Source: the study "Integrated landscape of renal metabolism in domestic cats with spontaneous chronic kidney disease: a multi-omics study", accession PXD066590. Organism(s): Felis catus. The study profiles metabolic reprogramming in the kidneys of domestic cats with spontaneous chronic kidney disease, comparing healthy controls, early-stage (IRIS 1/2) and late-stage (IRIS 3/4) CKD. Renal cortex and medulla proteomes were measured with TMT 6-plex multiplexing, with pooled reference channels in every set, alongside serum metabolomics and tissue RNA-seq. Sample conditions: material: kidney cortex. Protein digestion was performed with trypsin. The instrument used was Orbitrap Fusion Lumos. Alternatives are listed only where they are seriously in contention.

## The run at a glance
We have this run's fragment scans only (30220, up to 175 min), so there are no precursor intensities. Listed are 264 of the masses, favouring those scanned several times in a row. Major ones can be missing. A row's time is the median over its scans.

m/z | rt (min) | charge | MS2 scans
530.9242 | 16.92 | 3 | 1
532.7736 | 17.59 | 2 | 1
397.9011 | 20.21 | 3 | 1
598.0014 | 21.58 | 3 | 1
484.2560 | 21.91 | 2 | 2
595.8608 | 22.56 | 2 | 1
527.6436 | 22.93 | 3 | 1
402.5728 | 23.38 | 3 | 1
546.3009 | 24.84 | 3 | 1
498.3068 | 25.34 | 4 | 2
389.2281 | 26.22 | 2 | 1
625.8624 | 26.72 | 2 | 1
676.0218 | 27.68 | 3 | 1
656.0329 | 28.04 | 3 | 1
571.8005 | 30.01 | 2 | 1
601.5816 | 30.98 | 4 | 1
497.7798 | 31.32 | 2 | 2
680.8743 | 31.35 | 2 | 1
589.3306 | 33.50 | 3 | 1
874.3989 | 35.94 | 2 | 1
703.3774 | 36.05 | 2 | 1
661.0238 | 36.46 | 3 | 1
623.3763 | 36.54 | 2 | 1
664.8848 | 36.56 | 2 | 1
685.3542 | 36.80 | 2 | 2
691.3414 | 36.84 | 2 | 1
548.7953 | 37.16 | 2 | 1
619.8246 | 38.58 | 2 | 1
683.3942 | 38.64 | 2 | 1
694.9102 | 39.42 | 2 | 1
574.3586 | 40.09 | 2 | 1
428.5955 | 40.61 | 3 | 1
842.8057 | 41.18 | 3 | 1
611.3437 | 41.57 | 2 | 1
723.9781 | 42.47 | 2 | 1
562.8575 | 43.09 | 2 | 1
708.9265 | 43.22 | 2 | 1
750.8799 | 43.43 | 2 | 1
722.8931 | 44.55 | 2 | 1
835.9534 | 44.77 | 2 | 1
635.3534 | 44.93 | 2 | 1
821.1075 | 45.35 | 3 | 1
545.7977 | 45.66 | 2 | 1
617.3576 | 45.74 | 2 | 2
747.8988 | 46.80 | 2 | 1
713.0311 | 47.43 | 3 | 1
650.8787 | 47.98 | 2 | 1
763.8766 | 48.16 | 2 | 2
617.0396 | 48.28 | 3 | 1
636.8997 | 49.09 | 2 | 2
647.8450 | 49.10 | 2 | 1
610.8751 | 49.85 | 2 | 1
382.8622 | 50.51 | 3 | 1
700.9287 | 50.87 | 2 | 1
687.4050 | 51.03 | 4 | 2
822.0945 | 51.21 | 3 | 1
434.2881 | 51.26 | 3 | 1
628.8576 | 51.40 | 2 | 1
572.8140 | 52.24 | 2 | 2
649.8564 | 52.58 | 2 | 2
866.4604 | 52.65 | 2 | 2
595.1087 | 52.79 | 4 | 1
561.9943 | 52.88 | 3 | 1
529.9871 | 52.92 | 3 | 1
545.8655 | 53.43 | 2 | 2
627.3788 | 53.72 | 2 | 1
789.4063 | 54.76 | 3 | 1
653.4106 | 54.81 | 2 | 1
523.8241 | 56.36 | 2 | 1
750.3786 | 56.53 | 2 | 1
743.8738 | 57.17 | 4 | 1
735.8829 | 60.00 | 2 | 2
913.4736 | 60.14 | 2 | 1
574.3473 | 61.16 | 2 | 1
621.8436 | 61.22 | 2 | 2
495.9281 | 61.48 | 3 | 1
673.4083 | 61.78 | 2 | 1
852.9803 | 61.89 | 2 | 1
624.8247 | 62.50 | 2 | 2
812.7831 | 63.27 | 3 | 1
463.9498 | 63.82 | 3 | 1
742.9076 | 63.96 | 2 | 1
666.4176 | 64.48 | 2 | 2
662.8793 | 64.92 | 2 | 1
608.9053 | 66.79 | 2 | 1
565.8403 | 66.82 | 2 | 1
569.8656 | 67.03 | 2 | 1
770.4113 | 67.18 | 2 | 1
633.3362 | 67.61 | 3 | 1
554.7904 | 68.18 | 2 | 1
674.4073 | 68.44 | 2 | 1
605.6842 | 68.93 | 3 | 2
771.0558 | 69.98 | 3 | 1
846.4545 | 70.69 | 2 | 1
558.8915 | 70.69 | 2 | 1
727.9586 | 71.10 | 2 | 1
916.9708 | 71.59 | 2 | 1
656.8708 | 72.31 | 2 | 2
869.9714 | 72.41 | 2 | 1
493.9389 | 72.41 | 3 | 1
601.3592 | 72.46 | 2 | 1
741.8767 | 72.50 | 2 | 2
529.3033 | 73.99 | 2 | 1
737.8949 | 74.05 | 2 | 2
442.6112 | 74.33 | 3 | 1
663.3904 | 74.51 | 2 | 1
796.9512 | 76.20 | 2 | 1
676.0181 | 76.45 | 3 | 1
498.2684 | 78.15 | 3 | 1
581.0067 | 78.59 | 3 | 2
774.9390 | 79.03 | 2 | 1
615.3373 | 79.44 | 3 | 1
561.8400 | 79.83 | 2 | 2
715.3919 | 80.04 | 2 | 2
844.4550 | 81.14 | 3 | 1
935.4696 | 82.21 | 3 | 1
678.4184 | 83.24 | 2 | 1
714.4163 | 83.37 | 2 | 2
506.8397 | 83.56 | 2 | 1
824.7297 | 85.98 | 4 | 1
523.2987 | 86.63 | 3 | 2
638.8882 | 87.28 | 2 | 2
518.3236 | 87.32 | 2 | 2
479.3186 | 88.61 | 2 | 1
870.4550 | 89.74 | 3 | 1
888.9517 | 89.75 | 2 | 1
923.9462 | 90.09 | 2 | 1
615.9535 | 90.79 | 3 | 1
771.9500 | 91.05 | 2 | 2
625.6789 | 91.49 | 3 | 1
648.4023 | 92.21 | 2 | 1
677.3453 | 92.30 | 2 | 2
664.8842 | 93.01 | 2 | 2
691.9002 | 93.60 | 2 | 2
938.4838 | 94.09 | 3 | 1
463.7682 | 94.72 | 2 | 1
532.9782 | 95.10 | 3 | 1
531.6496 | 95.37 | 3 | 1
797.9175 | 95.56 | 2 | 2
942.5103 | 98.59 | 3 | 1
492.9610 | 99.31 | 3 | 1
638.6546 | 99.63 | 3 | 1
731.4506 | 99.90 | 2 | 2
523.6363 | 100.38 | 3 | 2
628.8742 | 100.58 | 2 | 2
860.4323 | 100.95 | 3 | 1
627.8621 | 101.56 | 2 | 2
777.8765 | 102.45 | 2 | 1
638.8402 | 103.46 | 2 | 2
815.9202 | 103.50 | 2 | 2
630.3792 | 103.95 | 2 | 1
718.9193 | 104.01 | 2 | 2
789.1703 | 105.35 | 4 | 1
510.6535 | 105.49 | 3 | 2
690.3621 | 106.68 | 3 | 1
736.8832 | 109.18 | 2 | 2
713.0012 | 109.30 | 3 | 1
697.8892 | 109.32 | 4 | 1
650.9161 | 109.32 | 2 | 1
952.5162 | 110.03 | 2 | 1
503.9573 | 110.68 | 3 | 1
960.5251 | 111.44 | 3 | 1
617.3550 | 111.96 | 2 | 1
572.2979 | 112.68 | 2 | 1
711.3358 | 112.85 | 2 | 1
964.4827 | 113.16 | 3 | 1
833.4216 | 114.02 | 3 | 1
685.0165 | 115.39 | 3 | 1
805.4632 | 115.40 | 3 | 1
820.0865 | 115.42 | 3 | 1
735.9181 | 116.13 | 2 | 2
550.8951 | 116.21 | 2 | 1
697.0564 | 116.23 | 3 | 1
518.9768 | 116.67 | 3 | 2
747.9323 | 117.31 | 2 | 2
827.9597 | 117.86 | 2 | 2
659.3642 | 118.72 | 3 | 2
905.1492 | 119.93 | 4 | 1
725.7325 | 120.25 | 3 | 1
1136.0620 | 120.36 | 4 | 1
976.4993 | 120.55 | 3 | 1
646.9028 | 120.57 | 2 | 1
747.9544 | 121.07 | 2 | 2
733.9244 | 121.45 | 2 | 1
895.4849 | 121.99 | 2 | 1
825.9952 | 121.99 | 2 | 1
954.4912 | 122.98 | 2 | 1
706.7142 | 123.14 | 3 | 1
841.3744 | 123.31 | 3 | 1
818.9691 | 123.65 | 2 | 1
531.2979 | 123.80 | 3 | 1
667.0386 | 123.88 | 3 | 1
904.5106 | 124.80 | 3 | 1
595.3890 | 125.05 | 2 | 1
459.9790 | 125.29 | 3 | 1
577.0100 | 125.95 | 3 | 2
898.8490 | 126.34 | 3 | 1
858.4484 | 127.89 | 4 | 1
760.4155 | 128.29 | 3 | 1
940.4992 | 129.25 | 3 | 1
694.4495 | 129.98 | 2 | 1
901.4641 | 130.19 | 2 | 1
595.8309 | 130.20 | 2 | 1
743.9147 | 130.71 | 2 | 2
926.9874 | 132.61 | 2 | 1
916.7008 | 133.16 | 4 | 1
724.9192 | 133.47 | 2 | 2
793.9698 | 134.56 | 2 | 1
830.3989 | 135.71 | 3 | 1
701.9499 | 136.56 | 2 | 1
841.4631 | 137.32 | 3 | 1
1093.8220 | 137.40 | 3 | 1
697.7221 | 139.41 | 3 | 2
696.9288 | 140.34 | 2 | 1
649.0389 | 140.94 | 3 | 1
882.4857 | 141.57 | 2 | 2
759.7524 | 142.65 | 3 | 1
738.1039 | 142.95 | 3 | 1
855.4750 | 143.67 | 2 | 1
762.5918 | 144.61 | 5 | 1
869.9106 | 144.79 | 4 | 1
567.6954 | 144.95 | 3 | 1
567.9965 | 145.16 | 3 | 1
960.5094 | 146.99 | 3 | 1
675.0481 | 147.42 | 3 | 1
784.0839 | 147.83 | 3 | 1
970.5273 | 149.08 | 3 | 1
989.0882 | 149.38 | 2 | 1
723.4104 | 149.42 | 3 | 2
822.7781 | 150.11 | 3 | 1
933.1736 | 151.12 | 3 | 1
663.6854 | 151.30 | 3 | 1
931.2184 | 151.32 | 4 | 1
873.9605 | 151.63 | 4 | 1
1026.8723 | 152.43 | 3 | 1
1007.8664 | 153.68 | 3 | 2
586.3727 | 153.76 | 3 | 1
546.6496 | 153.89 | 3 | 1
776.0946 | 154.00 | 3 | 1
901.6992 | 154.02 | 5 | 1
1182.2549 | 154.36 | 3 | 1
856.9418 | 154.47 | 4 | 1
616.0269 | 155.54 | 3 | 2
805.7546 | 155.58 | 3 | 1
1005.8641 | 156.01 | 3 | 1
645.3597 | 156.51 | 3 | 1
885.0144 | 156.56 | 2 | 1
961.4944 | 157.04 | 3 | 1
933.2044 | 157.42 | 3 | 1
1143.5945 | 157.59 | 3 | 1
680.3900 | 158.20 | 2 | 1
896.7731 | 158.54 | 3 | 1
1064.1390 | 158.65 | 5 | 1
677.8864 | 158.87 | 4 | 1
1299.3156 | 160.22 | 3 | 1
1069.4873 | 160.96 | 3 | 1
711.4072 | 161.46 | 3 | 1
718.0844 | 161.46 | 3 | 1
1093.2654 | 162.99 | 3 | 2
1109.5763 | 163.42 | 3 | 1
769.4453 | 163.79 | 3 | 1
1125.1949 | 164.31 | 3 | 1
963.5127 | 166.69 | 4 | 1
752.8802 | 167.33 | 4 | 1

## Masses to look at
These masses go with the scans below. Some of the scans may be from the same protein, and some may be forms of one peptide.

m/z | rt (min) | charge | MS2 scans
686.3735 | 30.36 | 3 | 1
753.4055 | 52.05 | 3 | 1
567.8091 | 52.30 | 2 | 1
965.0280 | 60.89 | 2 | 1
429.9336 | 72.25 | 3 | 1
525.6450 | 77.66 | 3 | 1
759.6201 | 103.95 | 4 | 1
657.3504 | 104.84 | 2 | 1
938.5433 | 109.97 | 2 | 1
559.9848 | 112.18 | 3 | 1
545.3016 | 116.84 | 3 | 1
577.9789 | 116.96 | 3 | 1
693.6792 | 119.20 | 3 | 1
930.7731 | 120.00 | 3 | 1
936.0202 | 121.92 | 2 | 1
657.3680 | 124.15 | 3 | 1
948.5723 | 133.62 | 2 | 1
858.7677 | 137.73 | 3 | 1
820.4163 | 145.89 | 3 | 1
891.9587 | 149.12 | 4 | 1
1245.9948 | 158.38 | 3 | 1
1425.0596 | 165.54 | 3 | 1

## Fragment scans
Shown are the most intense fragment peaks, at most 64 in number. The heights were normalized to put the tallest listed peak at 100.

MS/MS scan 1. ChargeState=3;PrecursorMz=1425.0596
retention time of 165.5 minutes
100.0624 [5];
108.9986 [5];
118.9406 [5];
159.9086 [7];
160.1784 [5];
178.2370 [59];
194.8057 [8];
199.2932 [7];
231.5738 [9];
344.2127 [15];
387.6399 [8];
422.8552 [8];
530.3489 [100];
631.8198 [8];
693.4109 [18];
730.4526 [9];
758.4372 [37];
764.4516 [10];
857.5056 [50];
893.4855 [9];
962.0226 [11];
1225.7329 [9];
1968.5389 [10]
Best candidate: [+229.1629]-NPFGLVPVLENSQGQLIYESAITC[+57.0215]EYLDEAYPGK[+229.1629]
Confidence in the match: 60%
Lower-ranked matches: other 40%
Protein: Glutathione-dependent dehydroascorbate reductase (GSTO1, A0ABI7VZB1), if the peptide is right
Assignments: y3 = 530.3489 | y4 = 693.4109 | y5 = 764.4516 | y6 = 893.4855 | b1 = 344.2127 | b5 = 758.4372 | b6 = 857.5056

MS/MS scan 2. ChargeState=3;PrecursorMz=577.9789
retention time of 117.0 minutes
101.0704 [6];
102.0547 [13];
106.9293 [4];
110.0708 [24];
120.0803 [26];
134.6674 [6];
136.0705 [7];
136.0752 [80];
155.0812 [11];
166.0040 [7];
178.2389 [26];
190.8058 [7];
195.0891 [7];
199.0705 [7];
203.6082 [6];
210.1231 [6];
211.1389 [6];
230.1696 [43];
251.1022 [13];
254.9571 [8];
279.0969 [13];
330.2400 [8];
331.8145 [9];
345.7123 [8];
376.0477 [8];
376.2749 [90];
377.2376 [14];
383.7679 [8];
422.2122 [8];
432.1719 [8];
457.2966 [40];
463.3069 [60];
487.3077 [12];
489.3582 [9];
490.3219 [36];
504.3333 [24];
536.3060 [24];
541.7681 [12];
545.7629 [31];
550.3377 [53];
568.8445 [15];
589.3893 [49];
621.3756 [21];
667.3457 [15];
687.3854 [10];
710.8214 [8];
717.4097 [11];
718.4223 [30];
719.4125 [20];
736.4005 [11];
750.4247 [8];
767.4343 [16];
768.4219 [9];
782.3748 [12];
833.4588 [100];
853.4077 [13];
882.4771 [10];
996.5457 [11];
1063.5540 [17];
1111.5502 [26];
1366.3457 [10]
Best candidate: [+229.1629]-FLVEDYDASSK[+229.1629]
Confidence in the match: 99%
Lower-ranked matches: none in contention
Protein: Phosphoinositide phospholipase C (PLCD1, A0ABI7WPV0)
Assignments: y1 = 376.2749 | y2 = 463.3069 | y3 = 550.3377 | y4 = 621.3756 | y5 = 736.4005 | b1 = 377.2376 | b2 = 490.3219 | b3 = 589.3893 | b5 = 833.4588 | b7 = 1111.5502 | internal DY-CO = 251.1022 | internal DY = 279.0969 | immonium E = 102.0547 | immonium F = 120.0803 | immonium Y = 136.0752 | cleaved tag = 230.1696

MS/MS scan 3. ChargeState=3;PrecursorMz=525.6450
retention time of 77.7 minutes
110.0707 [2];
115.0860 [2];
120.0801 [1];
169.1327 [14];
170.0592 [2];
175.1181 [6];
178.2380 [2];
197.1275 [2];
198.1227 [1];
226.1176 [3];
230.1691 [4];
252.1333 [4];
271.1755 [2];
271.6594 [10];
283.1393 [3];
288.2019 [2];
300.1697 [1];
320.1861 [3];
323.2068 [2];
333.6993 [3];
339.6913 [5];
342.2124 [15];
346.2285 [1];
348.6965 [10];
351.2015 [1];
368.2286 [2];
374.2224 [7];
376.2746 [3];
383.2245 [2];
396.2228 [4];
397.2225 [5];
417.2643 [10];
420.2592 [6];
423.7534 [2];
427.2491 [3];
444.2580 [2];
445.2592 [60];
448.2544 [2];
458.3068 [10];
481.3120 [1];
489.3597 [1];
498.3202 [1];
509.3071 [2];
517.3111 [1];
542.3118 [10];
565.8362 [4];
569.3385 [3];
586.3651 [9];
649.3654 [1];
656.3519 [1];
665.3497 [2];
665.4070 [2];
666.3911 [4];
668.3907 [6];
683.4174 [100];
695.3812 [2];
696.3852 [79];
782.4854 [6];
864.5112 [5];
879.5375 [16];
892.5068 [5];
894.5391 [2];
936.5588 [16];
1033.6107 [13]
Best candidate: [+229.1629]-GSAPPGPVPQGLIR
Confidence in the match: 99%
Lower-ranked matches: none in contention
Protein: Glutathione-dependent dehydroascorbate reductase (GSTO1, A0ABI7VZB1)
Assignments: y1 = 175.1181 | y2 = 288.2019 | y4 = 458.3068 | y5 = 586.3651 | y6 = 683.4174 | y6++ = 342.2124 | y7 = 782.4854 | y8 = 879.5375 | y9 = 936.5588 | y10 = 1033.6107 | y10++ = 517.3111 | y11++ = 565.8362 | b2 = 374.2224 | b3 = 445.2592 | b4 = 542.3118 | b6 = 696.3852 | b8 = 892.5068 | y2-NH3 = 271.1755 | y5-NH3 = 569.3385 | y6-NH3 = 666.3911 | y6-NH3++ = 333.6993 | b3-H2O = 427.2491 | a2 = 346.2285 | a3 = 417.2643 | a6 = 668.3907 | a8 = 864.5112 | internal PV-CO = 169.1327 | internal PV = 197.1275 | internal PQ-CO = 198.1227 | internal PQ = 226.1176 | internal PPG = 252.1333 | internal PQG = 283.1393 | internal PGPV = 351.2015 | internal PQGL = 396.2228 | internal PPGPV = 448.2544 | internal PQGLI = 509.3071 | cleaved tag = 230.1691

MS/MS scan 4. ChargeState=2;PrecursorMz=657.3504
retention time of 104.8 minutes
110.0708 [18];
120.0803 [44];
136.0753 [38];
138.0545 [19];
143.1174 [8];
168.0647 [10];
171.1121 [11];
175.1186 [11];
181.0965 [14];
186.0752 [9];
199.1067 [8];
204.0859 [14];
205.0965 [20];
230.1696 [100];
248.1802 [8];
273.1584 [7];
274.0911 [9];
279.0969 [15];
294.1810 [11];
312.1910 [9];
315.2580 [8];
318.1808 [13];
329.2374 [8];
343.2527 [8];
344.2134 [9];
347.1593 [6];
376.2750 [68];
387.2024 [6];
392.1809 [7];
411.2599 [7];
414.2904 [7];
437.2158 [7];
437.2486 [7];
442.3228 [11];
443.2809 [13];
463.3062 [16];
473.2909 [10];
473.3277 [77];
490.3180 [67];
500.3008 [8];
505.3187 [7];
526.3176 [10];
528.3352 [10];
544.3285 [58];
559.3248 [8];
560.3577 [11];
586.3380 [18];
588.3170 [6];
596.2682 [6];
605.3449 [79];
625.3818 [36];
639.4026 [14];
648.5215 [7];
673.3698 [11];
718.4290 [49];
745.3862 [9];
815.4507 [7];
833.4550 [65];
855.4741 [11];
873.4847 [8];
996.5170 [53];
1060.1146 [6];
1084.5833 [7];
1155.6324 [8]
Best candidate: FGIYDIDNK[+229.1629]
Confidence in the match: 99%
Lower-ranked matches: none in contention
Protein: C2 domain-containing protein (CPNE3, A0ABI7XRD3)
Assignments: y1 = 376.2750 | y2 = 490.3180 | y3 = 605.3449 | y4 = 718.4290 | y5 = 833.4550 | y6 = 996.5170 | b2 = 205.0965 | b3 = 318.1808 | b5 = 596.2682 | y2-NH3 = 473.2909 | y3-NH3 = 588.3170 | y5-H2O = 815.4507 | internal GI-CO = 143.1174 | internal GI = 171.1121 | internal YD = 279.0969 | internal IYD = 392.1809 | immonium F = 120.0803 | immonium Y = 136.0753 | cleaved tag = 230.1696

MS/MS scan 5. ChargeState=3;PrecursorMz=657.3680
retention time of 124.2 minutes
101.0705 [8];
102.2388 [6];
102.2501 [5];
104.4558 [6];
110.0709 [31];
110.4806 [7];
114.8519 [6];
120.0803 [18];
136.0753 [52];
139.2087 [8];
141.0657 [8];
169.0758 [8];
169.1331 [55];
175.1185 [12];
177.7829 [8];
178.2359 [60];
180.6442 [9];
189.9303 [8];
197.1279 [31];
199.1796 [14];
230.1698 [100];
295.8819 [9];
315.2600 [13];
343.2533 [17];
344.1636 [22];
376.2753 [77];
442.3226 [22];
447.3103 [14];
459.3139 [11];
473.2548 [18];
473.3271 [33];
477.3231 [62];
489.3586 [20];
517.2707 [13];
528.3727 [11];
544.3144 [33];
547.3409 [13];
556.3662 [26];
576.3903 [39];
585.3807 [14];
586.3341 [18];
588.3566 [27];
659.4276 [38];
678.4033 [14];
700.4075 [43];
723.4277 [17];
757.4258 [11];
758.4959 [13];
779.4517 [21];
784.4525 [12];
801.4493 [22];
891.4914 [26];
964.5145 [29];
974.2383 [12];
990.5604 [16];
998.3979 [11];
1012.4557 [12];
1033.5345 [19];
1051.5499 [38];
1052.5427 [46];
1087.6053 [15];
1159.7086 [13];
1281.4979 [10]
Best candidate: [+229.1629]-LIEDTYSPVM[+15.9949]VTK[+229.1629]
Confidence in the match: 99%
Lower-ranked matches: none in contention
Protein: X-prolyl aminopeptidase 2 (XPNPEP2, A0ABI7W527)
Assignments: y1 = 376.2753 | y2 = 477.3231 | y3 = 576.3903 | y4 = 723.4277 | b1 = 343.2533 | b3 = 585.3807 | b4 = 700.4075 | b5 = 801.4493 | b6 = 964.5145 | b7 = 1051.5499 | y2-H2O = 459.3139 | y4-CH4SO = 659.4276 | y5-CH4SO = 758.4959 | b7-H2O = 1033.5345 | a1 = 315.2600 | internal PVM[+15.9949] = 344.1636 | immonium Y = 136.0753 | cleaved tag = 230.1698

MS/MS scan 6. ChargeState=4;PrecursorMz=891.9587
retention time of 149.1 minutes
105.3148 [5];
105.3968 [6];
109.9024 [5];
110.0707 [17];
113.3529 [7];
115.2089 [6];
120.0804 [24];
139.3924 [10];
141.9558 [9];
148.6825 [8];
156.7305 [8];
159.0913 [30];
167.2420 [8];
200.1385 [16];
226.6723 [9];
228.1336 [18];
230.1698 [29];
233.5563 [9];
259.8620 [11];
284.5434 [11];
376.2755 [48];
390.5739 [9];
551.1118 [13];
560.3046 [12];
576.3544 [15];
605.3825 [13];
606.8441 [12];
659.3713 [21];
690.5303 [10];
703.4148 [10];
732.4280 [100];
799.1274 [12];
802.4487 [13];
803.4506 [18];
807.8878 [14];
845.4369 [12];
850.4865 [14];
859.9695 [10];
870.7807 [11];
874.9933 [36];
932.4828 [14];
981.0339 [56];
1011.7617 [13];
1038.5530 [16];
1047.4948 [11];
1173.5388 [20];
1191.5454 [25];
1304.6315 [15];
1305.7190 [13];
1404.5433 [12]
Best candidate: [+229.1629]-C[+57.0215]IGVGESDGSIWNPDGIDPK[+229.1629]ELEDFK[+229.1629]
Confidence in the match: 90%
Lower-ranked matches: none in contention
Protein: Glutamate dehydrogenase 1, mitochondrial (GLUD1, A0ABI7WMV6)
Assignments: y1 = 376.2755 | y8++ = 732.4280 | y11++ = 874.9933 | y13++ = 981.0339 | b3 = 560.3046 | b4 = 659.3713 | b6 = 845.4369 | b8 = 1047.4948 | b10 = 1191.5454 | b11 = 1304.6315 | b10-H2O = 1173.5388 | immonium F = 120.0804 | immonium W = 159.0913 | cleaved tag = 230.1698

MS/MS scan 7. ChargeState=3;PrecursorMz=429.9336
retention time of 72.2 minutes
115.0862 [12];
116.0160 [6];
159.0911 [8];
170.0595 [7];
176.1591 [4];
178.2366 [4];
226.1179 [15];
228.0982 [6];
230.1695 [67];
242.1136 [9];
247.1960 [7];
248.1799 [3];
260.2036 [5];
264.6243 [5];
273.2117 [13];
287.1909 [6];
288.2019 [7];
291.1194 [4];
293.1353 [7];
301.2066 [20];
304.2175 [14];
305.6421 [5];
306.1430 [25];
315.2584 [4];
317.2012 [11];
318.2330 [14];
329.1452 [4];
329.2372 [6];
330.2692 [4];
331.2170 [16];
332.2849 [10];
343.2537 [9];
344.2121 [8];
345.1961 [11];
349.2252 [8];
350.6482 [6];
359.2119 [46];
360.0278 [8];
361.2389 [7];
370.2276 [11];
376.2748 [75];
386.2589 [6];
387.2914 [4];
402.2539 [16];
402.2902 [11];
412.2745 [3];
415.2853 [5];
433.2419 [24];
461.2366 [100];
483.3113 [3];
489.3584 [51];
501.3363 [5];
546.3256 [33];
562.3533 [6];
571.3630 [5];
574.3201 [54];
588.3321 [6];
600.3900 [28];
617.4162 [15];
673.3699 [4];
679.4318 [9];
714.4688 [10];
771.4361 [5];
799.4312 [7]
Best candidate: [+229.1629]-AC[+57.0215]LPQIK[+229.1629]
Confidence in the match: 99%
Lower-ranked matches: none in contention
Protein: C2 domain-containing protein (CPNE3, A0ABI7XRD3)
Assignments: y1 = 376.2748 | y2 = 489.3584 | y3 = 617.4162 | y4 = 714.4688 | b1 = 301.2066 | b2 = 461.2366 | b3 = 574.3201 | b5 = 799.4312 | y3-NH3 = 600.3900 | y4-NH3++ = 349.2252 | a1 = 273.2117 | a2 = 433.2419 | a3 = 546.3256 | a5 = 771.4361 | internal PQ = 226.1179 | cleaved tag = 230.1695

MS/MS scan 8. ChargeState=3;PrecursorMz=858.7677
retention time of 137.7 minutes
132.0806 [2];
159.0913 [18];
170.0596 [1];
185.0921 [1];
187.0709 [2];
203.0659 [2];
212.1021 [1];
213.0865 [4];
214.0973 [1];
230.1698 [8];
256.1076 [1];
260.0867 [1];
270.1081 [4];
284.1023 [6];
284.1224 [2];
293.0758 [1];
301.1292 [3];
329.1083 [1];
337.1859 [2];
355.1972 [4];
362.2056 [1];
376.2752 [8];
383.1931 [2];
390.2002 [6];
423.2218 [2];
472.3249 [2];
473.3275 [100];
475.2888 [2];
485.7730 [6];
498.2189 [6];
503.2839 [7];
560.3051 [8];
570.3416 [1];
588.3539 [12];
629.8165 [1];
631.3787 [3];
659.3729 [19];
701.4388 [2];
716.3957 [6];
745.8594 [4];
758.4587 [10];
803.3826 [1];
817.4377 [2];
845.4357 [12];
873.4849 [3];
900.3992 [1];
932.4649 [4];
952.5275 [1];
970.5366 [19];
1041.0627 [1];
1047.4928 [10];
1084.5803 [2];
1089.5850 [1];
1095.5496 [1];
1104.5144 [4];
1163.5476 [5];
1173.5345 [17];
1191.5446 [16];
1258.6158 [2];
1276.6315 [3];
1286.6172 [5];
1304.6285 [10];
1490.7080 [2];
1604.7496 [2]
Compared with scan 6, this peptide measures about 990.52 Da lighter. The peaks in common include that scan's b3, b4, b6, b8, b10, b11 and y1. Shifted by that mass, divided by the ion's charge: scan 6's y13++ to 485.7730 (y7++ here).
Best candidate: [+229.1629]-C[+57.0215]IGVGESDGSIWNPDGIDPK[+229.1629]
Confidence in the match: 99%
Lower-ranked matches: none in contention
Protein: Glutamate dehydrogenase 1, mitochondrial (GLUD1, A0ABI7WMV6)
Assignments: y1 = 376.2752 | y2 = 473.3275 | y3 = 588.3539 | y4 = 701.4388 | y5 = 758.4587 | y6 = 873.4849 | y7 = 970.5366 | y7++ = 485.7730 | y8 = 1084.5803 | b1 = 390.2002 | b2 = 503.2839 | b3 = 560.3051 | b4 = 659.3729 | b5 = 716.3957 | b6 = 845.4357 | b7 = 932.4649 | b8 = 1047.4928 | b9 = 1104.5144 | b10 = 1191.5446 | b11 = 1304.6285 | b12 = 1490.7080 | b13 = 1604.7496 | y3-H2O = 570.3416 | y7-H2O = 952.5275 | b10-H2O = 1173.5345 | b11-H2O = 1286.6172 | a1 = 362.2056 | a2 = 475.2888 | a4 = 631.3787 | a6 = 817.4377 | a10 = 1163.5476 | a11 = 1276.6315 | internal PD-CO = 185.0921 | internal GE = 187.0709 | internal SD = 203.0659 | internal NP = 212.1021 | internal PD = 213.0865 | internal SDG = 260.0867 | internal PDG = 270.1081 | internal WN = 301.1292 | internal PDGI = 383.1931 | internal PDGID = 498.2189 | immonium W = 159.0913 | cleaved tag = 230.1698

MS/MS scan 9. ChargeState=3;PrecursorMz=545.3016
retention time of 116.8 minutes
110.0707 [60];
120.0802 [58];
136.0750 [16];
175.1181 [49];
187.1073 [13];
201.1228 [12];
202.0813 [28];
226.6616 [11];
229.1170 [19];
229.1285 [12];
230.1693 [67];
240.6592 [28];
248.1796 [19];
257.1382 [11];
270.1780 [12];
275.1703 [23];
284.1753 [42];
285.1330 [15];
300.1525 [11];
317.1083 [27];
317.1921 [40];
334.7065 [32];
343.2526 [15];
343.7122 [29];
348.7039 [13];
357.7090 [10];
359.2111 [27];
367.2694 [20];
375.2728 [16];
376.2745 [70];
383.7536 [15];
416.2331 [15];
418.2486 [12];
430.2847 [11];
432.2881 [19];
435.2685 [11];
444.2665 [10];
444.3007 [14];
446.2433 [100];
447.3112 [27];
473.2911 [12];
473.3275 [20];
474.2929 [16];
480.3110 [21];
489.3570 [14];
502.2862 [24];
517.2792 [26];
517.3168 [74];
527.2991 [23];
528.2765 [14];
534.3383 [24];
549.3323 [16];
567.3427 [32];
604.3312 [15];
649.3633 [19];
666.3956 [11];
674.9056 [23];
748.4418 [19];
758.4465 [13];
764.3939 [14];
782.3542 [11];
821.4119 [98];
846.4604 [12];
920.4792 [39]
Best candidate: [+229.1629]-LHSFVGDDVFLR
Confidence in the match: 99%
Lower-ranked matches: none in contention
Protein: Alpha-1,4 glucan phosphorylase (PYGL, A0ABI7WQR6)
Assignments: y1 = 175.1181 | y3 = 435.2685 | y4 = 534.3383 | y5 = 649.3633 | y6 = 764.3939 | y7 = 821.4119 | y8 = 920.4792 | b1 = 343.2526 | b2 = 480.3110 | b2++ = 240.6592 | b3 = 567.3427 | b3++ = 284.1753 | b4++ = 357.7090 | b3-H2O = 549.3323 | b3-H2O++ = 275.1703 | b4-H2O++ = 348.7039 | immonium H = 110.0707 | immonium F = 120.0802 | cleaved tag = 230.1693

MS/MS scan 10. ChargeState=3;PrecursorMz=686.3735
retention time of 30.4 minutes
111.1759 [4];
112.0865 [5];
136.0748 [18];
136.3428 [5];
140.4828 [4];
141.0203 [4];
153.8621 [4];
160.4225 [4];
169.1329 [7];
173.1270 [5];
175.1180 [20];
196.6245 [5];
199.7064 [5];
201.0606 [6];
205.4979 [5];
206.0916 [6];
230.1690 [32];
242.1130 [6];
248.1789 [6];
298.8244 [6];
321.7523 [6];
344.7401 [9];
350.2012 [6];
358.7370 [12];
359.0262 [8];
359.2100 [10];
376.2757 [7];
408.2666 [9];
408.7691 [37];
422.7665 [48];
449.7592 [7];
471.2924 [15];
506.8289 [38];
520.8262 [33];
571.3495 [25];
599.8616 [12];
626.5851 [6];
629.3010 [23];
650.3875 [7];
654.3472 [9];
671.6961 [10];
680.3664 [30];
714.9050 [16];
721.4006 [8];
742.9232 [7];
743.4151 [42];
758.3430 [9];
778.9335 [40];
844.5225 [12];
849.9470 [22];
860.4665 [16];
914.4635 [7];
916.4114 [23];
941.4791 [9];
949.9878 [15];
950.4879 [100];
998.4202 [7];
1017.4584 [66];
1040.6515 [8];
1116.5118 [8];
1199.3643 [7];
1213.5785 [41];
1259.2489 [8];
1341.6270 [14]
Best candidate: [+229.1629]-EK[+229.1629]QPVTGTEGAYYR
Confidence in the match: 99%
Lower-ranked matches: none in contention
Protein: LIM and cysteine rich domains 1 (LMCD1, A0ABI7VXJ9)
Assignments: y1 = 175.1180 | y5 = 629.3010 | y6 = 758.3430 | y8 = 916.4114 | y9 = 1017.4584 | y11 = 1213.5785 | y12 = 1341.6270 | y13++ = 849.9470 | b1 = 359.2100 | b2++ = 358.7370 | b3 = 844.5225 | b3++ = 422.7665 | b4++ = 471.2924 | b5 = 1040.6515 | b5++ = 520.8262 | b6++ = 571.3495 | b7++ = 599.8616 | b8++ = 650.3875 | b9++ = 714.9050 | b10++ = 743.4151 | b11++ = 778.9335 | b12++ = 860.4665 | p-H2O+++ = 680.3664 | immonium R-NH3 = 112.0865 | immonium Y = 136.0748 | cleaved tag = 230.1690

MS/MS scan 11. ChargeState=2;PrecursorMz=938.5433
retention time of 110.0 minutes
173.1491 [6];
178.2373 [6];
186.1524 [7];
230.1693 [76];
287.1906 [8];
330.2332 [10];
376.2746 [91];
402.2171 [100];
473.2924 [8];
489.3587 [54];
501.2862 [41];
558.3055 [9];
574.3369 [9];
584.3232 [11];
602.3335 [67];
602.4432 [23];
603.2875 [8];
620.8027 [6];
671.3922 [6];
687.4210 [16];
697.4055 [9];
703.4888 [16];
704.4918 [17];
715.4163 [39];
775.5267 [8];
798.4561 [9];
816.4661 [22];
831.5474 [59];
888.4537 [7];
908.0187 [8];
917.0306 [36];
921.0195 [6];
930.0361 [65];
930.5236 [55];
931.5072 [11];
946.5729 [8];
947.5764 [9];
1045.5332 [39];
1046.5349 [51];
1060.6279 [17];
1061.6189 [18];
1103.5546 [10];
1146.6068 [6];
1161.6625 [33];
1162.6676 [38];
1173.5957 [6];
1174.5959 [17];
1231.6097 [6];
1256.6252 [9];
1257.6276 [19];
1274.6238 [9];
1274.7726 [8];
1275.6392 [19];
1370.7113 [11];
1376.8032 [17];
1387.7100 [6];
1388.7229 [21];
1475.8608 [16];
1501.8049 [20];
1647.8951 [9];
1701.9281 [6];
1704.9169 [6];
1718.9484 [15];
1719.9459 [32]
Best candidate: [+229.1629]-GDVTITNDGATILK[+229.1629]
Confidence in the match: 99%
Lower-ranked matches: none in contention
Protein: T-complex protein 1 subunit delta (CCT4, A0ABI7VRY6)
Assignments: y1 = 376.2746 | y2 = 489.3587 | y3 = 602.4432 | y4 = 703.4888 | y6 = 831.5474 | y7 = 946.5729 | y9 = 1161.6625 | b1 = 287.1906 | b2 = 402.2171 | b3 = 501.2862 | b4 = 602.3335 | b5 = 715.4163 | b6 = 816.4661 | b8 = 1045.5332 | b10 = 1173.5957 | b12 = 1387.7100 | b4-H2O = 584.3232 | b5-H2O = 697.4055 | b6-H2O = 798.4561 | b11-H2O = 1256.6252 | a3 = 473.2924 | a4 = 574.3369 | a5 = 687.4210 | p-NH3++ = 930.0361 | cleaved tag = 230.1693 | y7 isotope = 947.5764 | b8 isotope = 1046.5349 | y9 isotope = 1162.6676

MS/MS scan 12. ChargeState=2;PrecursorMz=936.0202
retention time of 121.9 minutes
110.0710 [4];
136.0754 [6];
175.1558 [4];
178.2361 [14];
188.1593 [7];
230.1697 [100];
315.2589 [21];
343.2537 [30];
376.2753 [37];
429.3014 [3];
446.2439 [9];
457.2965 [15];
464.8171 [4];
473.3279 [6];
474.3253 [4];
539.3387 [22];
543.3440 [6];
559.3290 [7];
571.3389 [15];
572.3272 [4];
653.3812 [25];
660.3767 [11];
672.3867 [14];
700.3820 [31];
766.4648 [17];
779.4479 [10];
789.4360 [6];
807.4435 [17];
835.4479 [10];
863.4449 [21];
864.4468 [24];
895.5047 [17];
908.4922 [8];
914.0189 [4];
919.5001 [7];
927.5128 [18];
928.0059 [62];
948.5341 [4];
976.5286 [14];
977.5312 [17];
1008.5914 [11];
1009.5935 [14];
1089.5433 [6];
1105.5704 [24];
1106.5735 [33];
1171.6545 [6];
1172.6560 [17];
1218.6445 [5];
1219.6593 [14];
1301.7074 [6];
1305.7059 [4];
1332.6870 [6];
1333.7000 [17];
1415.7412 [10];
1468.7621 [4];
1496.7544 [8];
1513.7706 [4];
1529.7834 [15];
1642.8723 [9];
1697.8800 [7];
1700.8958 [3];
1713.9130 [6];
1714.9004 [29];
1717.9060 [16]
Best candidate: [+229.1629]-LNNEYLELNYK[+229.1629]
Confidence in the match: 99%
Lower-ranked matches: none in contention
Protein: Neprilysin (MME, A0ABI7WS94)
Assignments: y1 = 376.2753 | y2 = 539.3387 | y3 = 653.3812 | y4 = 766.4648 | y5 = 895.5047 | y6 = 1008.5914 | y7 = 1171.6545 | b1 = 343.2537 | b2 = 457.2965 | b3 = 571.3389 | b4 = 700.3820 | b5 = 863.4449 | b6 = 976.5286 | b7 = 1105.5704 | b8 = 1218.6445 | b9 = 1332.6870 | a1 = 315.2589 | a2 = 429.3014 | a3 = 543.3440 | a4 = 672.3867 | a5 = 835.4479 | a6 = 948.5341 | p-NH3++ = 927.5128 | immonium Y = 136.0754 | cleaved tag = 230.1697 | b6 isotope = 977.5312 | y6 isotope = 1009.5935

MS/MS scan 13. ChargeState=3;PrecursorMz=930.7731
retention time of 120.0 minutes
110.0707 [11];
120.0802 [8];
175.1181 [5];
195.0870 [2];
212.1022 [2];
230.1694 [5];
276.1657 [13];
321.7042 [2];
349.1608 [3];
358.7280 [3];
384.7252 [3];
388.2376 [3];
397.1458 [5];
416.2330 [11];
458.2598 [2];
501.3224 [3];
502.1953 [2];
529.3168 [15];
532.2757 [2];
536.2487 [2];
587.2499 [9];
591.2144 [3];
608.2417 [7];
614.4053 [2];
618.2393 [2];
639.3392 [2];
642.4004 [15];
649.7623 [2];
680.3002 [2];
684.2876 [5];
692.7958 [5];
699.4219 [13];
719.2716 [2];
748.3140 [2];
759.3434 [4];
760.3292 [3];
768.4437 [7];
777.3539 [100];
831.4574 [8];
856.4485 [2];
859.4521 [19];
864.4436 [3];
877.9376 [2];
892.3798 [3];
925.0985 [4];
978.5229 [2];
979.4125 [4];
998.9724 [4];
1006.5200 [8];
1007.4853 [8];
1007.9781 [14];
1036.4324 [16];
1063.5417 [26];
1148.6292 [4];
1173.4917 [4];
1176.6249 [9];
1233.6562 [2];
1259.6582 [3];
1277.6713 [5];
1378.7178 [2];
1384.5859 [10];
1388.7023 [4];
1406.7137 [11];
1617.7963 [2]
Best candidate: [+229.1629]-GELLGC[+57.0215]FGLTEPNHGSDPGSMETR
Confidence in the match: 99%
Lower-ranked matches: none in contention
Protein: Glutaryl-CoA dehydrogenase, mitochondrial (GCDH, A0ABI8ART4)
Assignments: y1 = 175.1181 | y2 = 276.1657 | y4 = 536.2487 | y6 = 680.3002 | y7 = 777.3539 | y8 = 892.3798 | y9 = 979.4125 | y10 = 1036.4324 | y11 = 1173.4917 | y11++ = 587.2499 | y13 = 1384.5859 | y13++ = 692.7958 | b2 = 416.2330 | b3 = 529.3168 | b4 = 642.4004 | b5 = 699.4219 | b6 = 859.4521 | b7 = 1006.5200 | b8 = 1063.5417 | b9 = 1176.6249 | b10 = 1277.6713 | b11 = 1406.7137 | b13 = 1617.7963 | b14++ = 877.9376 | b17++ = 1007.4853 | y7-H2O = 759.3434 | y7-NH3 = 760.3292 | y13-NH3++ = 684.2876 | y14-H2O++ = 748.3140 | b10-H2O = 1259.6582 | b11-H2O = 1388.7023 | b17-NH3++ = 998.9724 | a2 = 388.2376 | a3 = 501.3224 | a4 = 614.4053 | a6 = 831.4574 | a7 = 978.5229 | a9 = 1148.6292 | a11 = 1378.7178 | p-NH3+++ = 925.0985 | internal HG = 195.0870 | internal PN = 212.1022 | internal PNH = 349.1608 | internal HGSD = 397.1458 | internal PGSME = 502.1953 | internal PNHGSD = 608.2417 | immonium H = 110.0707 | immonium F = 120.0802 | cleaved tag = 230.1694 | b17++ isotope = 1007.9781

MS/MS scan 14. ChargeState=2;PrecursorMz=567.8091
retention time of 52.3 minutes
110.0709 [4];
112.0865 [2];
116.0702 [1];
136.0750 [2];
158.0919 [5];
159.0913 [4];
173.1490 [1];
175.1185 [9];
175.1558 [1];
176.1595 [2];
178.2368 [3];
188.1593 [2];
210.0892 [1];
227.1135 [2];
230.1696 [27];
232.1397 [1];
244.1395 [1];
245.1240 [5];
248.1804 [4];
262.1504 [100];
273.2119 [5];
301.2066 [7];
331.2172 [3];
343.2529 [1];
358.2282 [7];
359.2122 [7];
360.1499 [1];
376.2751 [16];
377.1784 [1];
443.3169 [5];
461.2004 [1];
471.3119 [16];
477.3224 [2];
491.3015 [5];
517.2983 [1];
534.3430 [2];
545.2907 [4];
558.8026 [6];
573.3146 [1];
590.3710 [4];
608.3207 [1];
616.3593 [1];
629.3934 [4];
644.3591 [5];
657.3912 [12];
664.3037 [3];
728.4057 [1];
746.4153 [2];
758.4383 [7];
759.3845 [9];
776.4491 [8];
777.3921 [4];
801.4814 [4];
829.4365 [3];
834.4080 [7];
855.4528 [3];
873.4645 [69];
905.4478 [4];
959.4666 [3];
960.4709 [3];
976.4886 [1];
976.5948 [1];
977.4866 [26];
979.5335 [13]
Best candidate: [+229.1629]-AGLWTDSR
Confidence in the match: 99%
Lower-ranked matches: none in contention
Protein: X-prolyl aminopeptidase 2 (XPNPEP2, A0ABI7W527)
Assignments: y1 = 175.1185 | y2 = 262.1504 | y3 = 377.1784 | y5 = 664.3037 | y6 = 777.3921 | y7 = 834.4080 | b1 = 301.2066 | b2 = 358.2282 | b3 = 471.3119 | b4 = 657.3912 | b5 = 758.4383 | b6 = 873.4645 | y1-NH3 = 158.0919 | y2-H2O = 244.1395 | y2-NH3 = 245.1240 | y3-NH3 = 360.1499 | y4-NH3 = 461.2004 | b6-H2O = 855.4528 | a1 = 273.2119 | a3 = 443.3169 | a4 = 629.3934 | p-H2O++ = 558.8026 | immonium R-NH3 = 112.0865 | immonium W = 159.0913 | cleaved tag = 230.1696

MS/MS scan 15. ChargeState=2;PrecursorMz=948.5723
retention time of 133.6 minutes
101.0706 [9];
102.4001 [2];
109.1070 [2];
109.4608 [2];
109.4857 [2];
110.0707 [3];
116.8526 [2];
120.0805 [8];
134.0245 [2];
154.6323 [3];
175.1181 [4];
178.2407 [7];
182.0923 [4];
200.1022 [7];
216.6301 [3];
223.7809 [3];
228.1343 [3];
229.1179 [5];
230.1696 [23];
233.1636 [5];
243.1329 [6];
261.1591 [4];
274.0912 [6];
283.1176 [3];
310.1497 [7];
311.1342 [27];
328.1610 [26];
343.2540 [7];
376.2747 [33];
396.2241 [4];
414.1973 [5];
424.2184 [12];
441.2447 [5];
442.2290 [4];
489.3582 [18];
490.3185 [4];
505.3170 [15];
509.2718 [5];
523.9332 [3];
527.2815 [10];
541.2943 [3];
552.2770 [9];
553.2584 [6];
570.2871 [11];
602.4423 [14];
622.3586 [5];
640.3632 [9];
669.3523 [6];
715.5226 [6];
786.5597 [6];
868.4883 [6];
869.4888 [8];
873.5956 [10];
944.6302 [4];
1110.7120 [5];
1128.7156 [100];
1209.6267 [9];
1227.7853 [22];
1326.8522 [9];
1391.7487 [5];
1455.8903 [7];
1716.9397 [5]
Best candidate: none found

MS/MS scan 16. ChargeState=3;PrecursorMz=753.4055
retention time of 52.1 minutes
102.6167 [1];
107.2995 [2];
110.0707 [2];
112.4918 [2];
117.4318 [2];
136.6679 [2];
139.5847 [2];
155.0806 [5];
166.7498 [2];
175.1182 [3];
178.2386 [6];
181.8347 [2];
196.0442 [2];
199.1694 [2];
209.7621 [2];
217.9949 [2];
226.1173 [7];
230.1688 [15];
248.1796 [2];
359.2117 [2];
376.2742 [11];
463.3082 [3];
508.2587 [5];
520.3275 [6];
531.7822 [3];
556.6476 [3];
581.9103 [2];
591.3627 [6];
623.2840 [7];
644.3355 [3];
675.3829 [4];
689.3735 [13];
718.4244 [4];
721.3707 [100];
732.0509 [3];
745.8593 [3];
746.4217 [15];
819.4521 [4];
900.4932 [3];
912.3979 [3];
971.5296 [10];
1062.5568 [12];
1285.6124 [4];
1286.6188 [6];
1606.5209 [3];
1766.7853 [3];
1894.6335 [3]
Best candidate: [+229.1629]-SSLTGAPGAPGAPSSAEAGSK[+229.1629]
Confidence in the match: 90%
Lower-ranked matches: none in contention
Protein: Centrosomal protein 43 (CCR6, A0ABI7YVG6)
Assignments: y1 = 376.2742 | y2 = 463.3082 | y3 = 520.3275 | y4 = 591.3627 | y9 = 1062.5568 | y9++ = 531.7822 | y12++ = 644.3355 | b5 = 675.3829 | b6 = 746.4217 | b8 = 900.4932 | b9 = 971.5296 | a6 = 718.4244 | internal GAP = 226.1173 | cleaved tag = 230.1688

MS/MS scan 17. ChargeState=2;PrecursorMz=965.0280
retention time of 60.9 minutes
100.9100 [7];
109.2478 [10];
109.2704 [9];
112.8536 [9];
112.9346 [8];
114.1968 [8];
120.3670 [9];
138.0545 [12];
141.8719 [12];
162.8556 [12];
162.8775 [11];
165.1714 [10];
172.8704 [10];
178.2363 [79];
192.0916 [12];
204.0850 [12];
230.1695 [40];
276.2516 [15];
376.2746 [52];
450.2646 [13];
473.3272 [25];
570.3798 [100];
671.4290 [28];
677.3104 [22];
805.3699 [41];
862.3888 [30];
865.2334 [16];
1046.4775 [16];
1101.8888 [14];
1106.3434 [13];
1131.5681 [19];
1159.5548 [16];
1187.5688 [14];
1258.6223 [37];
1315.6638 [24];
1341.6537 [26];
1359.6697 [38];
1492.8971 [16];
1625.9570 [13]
Best candidate: [+229.1629]-GTC[+57.0215]EQGPSIVTPPK[+229.1629]
Confidence in the match: 99%
Lower-ranked matches: none in contention
Protein: Insulin like growth factor binding protein 7 (IGFBP7, A0ABI7VZ35)
Assignments: y1 = 376.2746 | y2 = 473.3272 | y3 = 570.3798 | y4 = 671.4290 | b4 = 677.3104 | b5 = 805.3699 | b6 = 862.3888 | b8 = 1046.4775 | b9 = 1159.5548 | b10 = 1258.6223 | b11 = 1359.6697 | b11-H2O = 1341.6537 | a9 = 1131.5681 | cleaved tag = 230.1695

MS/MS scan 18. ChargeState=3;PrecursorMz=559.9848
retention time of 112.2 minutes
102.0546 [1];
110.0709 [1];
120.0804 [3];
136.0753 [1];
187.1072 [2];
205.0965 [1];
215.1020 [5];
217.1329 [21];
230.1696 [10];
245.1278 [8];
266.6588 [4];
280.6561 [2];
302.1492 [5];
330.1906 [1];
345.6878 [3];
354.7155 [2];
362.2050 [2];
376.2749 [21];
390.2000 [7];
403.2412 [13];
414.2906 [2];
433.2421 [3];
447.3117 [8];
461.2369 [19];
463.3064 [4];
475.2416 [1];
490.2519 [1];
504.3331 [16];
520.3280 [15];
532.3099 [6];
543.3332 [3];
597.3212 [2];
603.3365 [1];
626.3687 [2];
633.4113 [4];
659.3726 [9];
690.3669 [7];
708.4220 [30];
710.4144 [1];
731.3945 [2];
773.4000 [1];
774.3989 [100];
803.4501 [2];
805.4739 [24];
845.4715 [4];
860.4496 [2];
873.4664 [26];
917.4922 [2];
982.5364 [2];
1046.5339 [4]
Best candidate: [+229.1629]-C[+57.0215]AVVDVPFGGAK[+229.1629]
Confidence in the match: 99%
Lower-ranked matches: none in contention
Protein: Glutamate dehydrogenase 1, mitochondrial (GLUD1, A0ABI7WMV6)
Assignments: y1 = 376.2749 | y2 = 447.3117 | y3 = 504.3331 | y5 = 708.4220 | y5++ = 354.7155 | y6 = 805.4739 | y6++ = 403.2412 | b1 = 390.2000 | b2 = 461.2369 | b4 = 659.3726 | b5 = 774.3989 | b6 = 873.4664 | a1 = 362.2050 | a2 = 433.2421 | a3 = 532.3099 | a6 = 845.4715 | internal VD-CO = 187.1072 | internal FG = 205.0965 | internal VD = 215.1020 | internal PF-CO = 217.1329 | internal PF = 245.1278 | internal PFG = 302.1492 | immonium F = 120.0804 | cleaved tag = 230.1696
Likely co-fragmented peptide: [+229.1629]-AIEM[+15.9949]LGGELGSK[+229.1629], 3+, precursor 560.32. Ions: b2 = 414.2906 | y2 = 463.3064 | y3 = 520.3280 | b3 = 543.3332 | y4 = 633.4113 | b4 = 690.3669 | b5 = 803.4501 | b7 = 917.4922 | b8 = 1046.5339

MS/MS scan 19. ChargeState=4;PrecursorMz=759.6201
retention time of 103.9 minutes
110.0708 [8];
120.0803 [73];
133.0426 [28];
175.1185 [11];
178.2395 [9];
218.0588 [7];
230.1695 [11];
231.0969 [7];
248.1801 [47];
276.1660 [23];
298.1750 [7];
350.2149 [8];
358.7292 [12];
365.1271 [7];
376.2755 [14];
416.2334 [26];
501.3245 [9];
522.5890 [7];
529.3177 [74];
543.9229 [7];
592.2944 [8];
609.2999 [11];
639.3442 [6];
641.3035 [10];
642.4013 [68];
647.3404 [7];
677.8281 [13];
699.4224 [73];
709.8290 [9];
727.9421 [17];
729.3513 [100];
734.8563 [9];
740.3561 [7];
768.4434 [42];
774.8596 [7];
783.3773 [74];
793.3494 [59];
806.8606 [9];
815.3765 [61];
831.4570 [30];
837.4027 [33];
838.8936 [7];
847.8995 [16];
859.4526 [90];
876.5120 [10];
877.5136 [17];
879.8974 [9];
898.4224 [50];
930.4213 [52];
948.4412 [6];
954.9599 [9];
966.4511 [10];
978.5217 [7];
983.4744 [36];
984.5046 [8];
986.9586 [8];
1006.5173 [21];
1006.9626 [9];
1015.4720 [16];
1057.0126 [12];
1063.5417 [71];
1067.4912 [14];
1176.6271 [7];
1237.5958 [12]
Best candidate: [+229.1629]-GELLGC[+57.0215]FGLTEPNHGSDPGSM[+15.9949]ETRAR with an M+2 precursor
Confidence in the match: 50%
Lower-ranked matches: [+229.1629]-GELLGC[+57.0215]FGLTEPNHGSDP[+15.9949]GSMETRAR with an M+2 precursor 35%; other 15%
Localization is not certain.
Protein: Glutaryl-CoA dehydrogenase, mitochondrial (GCDH, A0ABI8ART4)
Assignments under the best match: y1 = 175.1185 | b2 = 416.2334 | b3 = 529.3177 | b4 = 642.4013 | b5 = 699.4224 | b6 = 859.4526 | b7 = 1006.5173 | b8 = 1063.5417 | b9 = 1176.6271 | a3 = 501.3245 | a6 = 831.4570 | a7 = 978.5217 | internal GC[+57.0215]F = 365.1271 | immonium H = 110.0708 | immonium F = 120.0803 | immonium C(cam) = 133.0426 | cleaved tag = 230.1695

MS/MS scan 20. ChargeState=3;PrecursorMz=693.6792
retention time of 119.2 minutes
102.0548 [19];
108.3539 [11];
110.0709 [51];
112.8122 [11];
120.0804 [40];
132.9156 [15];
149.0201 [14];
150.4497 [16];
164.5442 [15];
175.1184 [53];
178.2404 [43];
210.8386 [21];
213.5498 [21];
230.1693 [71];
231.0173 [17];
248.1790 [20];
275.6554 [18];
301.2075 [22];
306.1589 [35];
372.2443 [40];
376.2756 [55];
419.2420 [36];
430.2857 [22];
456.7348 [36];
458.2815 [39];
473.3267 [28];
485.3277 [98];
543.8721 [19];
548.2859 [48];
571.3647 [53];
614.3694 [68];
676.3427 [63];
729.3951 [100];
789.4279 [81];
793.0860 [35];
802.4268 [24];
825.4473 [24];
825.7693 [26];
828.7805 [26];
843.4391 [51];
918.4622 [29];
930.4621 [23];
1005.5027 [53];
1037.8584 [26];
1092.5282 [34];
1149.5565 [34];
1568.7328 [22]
Best candidate: [+229.1629]-AALEDNSGSSELQEIMR
Confidence in the match: 99%
Lower-ranked matches: none in contention
Protein: SH3 domain-containing protein (EPS8, A0ABI7Z1D7)
Assignments: y1 = 175.1184 | y2 = 306.1589 | y3 = 419.2420 | y4 = 548.2859 | y5 = 676.3427 | y6 = 789.4279 | y7 = 918.4622 | y8 = 1005.5027 | y9 = 1092.5282 | y10 = 1149.5565 | b1 = 301.2075 | b2 = 372.2443 | b3 = 485.3277 | b4 = 614.3694 | b5 = 729.3951 | b6 = 843.4391 | b7 = 930.4621 | immonium E = 102.0548 | cleaved tag = 230.1693

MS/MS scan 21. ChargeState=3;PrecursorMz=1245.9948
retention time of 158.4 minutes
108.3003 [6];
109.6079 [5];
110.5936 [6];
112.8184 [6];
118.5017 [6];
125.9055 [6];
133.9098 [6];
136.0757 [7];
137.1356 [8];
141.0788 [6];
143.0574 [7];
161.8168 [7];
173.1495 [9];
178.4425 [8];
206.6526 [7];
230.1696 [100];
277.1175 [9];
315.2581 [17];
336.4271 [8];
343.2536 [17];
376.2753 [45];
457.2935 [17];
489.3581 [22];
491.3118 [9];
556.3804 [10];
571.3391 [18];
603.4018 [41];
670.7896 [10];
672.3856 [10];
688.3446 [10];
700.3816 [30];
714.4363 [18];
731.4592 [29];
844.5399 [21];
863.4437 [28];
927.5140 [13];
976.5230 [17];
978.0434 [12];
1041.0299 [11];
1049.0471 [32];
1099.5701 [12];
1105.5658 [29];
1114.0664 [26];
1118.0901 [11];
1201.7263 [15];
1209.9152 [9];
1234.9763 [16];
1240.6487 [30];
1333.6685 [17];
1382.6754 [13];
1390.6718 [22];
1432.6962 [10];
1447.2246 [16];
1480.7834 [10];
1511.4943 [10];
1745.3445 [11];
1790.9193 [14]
Relative to scan 12, the neutral mass is about 1864.94 Da heavier. Recurring here: that scan's b1, b2, b3, b4, b5, b6, b7 and y1.
Best candidate: [+229.1629]-LNNEYLELNYK[+229.1629]EDEYFENIIQNLK[+229.1629]
Confidence in the match: 99%
Lower-ranked matches: none in contention
Protein: Neprilysin (MME, A0ABI7WS94)
Assignments: y1 = 376.2753 | y2 = 489.3581 | y3 = 603.4018 | y4 = 731.4592 | y5 = 844.5399 | b1 = 343.2536 | b2 = 457.2935 | b3 = 571.3391 | b4 = 700.3816 | b5 = 863.4437 | b6 = 976.5230 | b7 = 1105.5658 | b13++ = 1049.0471 | y4-NH3 = 714.4363 | a1 = 315.2581 | a4 = 672.3856 | internal FE = 277.1175 | immonium Y = 136.0757 | cleaved tag = 230.1696

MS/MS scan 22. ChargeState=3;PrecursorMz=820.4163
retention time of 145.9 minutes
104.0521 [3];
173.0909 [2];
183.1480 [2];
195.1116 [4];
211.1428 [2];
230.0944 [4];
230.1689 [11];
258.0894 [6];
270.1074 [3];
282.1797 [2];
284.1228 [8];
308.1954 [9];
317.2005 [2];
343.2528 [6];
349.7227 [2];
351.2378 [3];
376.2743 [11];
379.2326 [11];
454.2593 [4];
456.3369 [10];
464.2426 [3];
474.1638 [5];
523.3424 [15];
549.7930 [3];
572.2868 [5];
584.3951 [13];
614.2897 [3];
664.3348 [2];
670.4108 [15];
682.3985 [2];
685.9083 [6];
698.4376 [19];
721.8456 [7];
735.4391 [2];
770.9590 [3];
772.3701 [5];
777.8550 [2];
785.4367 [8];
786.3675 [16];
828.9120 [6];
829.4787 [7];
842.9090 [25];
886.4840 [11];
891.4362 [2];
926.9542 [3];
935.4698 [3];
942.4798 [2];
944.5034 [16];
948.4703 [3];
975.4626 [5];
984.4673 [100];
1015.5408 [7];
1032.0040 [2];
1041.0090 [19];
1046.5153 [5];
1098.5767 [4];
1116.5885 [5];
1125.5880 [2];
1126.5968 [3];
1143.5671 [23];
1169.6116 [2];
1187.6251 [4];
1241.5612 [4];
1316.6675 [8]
Best candidate: [+229.1629]-LIQNMDATAEPC[+57.0215]TDFFK[+229.1629]
Confidence in the match: 99%
Lower-ranked matches: none in contention
Protein: Neprilysin (MME, A0ABI7WS94)
Assignments: y1 = 376.2743 | y2 = 523.3424 | y3 = 670.4108 | y4 = 785.4367 | y5 = 886.4840 | y6 = 1046.5153 | y7 = 1143.5671 | y7++ = 572.2868 | b1 = 343.2528 | b2 = 456.3369 | b3 = 584.3951 | b4 = 698.4376 | b5 = 829.4787 | b6 = 944.5034 | b7 = 1015.5408 | b8 = 1116.5885 | b9 = 1187.6251 | b10 = 1316.6675 | b8-H2O = 1098.5767 | b9-H2O = 1169.6116 | internal PC[+57.0215]TD = 474.1638 | immonium M = 104.0521 | cleaved tag = 230.1689

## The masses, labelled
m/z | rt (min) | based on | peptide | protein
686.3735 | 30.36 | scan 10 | [+229.1629]-EK[+229.1629]QPVTGTEGAYYR | LMCD1
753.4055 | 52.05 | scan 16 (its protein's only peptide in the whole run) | [+229.1629]-SSLTGAPGAPGAPSSAEAGSK[+229.1629] | CCR6 (rests on one peptide)
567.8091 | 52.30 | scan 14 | [+229.1629]-AGLWTDSR | XPNPEP2
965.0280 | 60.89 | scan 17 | [+229.1629]-GTC[+57.0215]EQGPSIVTPPK[+229.1629] | IGFBP7
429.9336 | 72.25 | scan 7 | [+229.1629]-AC[+57.0215]LPQIK[+229.1629] | CPNE3
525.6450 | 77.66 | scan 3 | [+229.1629]-GSAPPGPVPQGLIR | GSTO1
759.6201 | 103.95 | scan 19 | [+229.1629]-GELLGC[+57.0215]FGLTEPNHGSDPGSM[+15.9949]ETRAR with an M+2 precursor (site uncertain) | GCDH
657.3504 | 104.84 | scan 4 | FGIYDIDNK[+229.1629] | CPNE3
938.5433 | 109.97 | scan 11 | [+229.1629]-GDVTITNDGATILK[+229.1629] | CCT4
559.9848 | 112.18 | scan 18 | [+229.1629]-C[+57.0215]AVVDVPFGGAK[+229.1629] | GLUD1
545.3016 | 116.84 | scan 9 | [+229.1629]-LHSFVGDDVFLR | PYGL
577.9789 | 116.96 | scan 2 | [+229.1629]-FLVEDYDASSK[+229.1629] | PLCD1
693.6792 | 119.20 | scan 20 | [+229.1629]-AALEDNSGSSELQEIMR | EPS8
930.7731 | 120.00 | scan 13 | [+229.1629]-GELLGC[+57.0215]FGLTEPNHGSDPGSMETR | GCDH
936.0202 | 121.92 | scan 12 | [+229.1629]-LNNEYLELNYK[+229.1629] | MME
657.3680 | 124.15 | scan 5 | [+229.1629]-LIEDTYSPVM[+15.9949]VTK[+229.1629] | XPNPEP2
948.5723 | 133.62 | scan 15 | no label | -
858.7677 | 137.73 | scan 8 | [+229.1629]-C[+57.0215]IGVGESDGSIWNPDGIDPK[+229.1629] | GLUD1
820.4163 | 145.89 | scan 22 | [+229.1629]-LIQNMDATAEPC[+57.0215]TDFFK[+229.1629] | MME
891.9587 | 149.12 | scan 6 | [+229.1629]-C[+57.0215]IGVGESDGSIWNPDGIDPK[+229.1629]ELEDFK[+229.1629] | GLUD1
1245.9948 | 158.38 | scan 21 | [+229.1629]-LNNEYLELNYK[+229.1629]EDEYFENIIQNLK[+229.1629] | MME
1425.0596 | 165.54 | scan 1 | [+229.1629]-NPFGLVPVLENSQGQLIYESAITC[+57.0215]EYLDEAYPGK[+229.1629] (uncertain) | GSTO1, if the peptide is right

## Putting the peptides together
- Scans 4 and 7: 2 peptides of C2 domain-containing protein (CPNE3, A0ABI7XRD3). These scans cover residues 77-85 and 384-390 of its 533 residues.
- Scans 5 and 14: 2 peptides of X-prolyl aminopeptidase 2 (XPNPEP2, A0ABI7W527). These scans cover residues 110-117 and 343-355 of its 675 residues.
- Scans 6, 8 and 18: 3 peptides of Glutamate dehydrogenase 1, mitochondrial (GLUD1, A0ABI7WMV6). These scans cover residues 179-190 and 334-359 of its 565 residues.
- Scans 12, 21 and 22: 3 peptides of Neprilysin (MME, A0ABI7WS94). These scans cover residues 68-84 and 492-515 of its 749 residues.
- Scans 13 and 19: 2 peptides of Glutaryl-CoA dehydrogenase, mitochondrial (GCDH, A0ABI8ART4). These scans cover residues 171-196 of its 438 residues.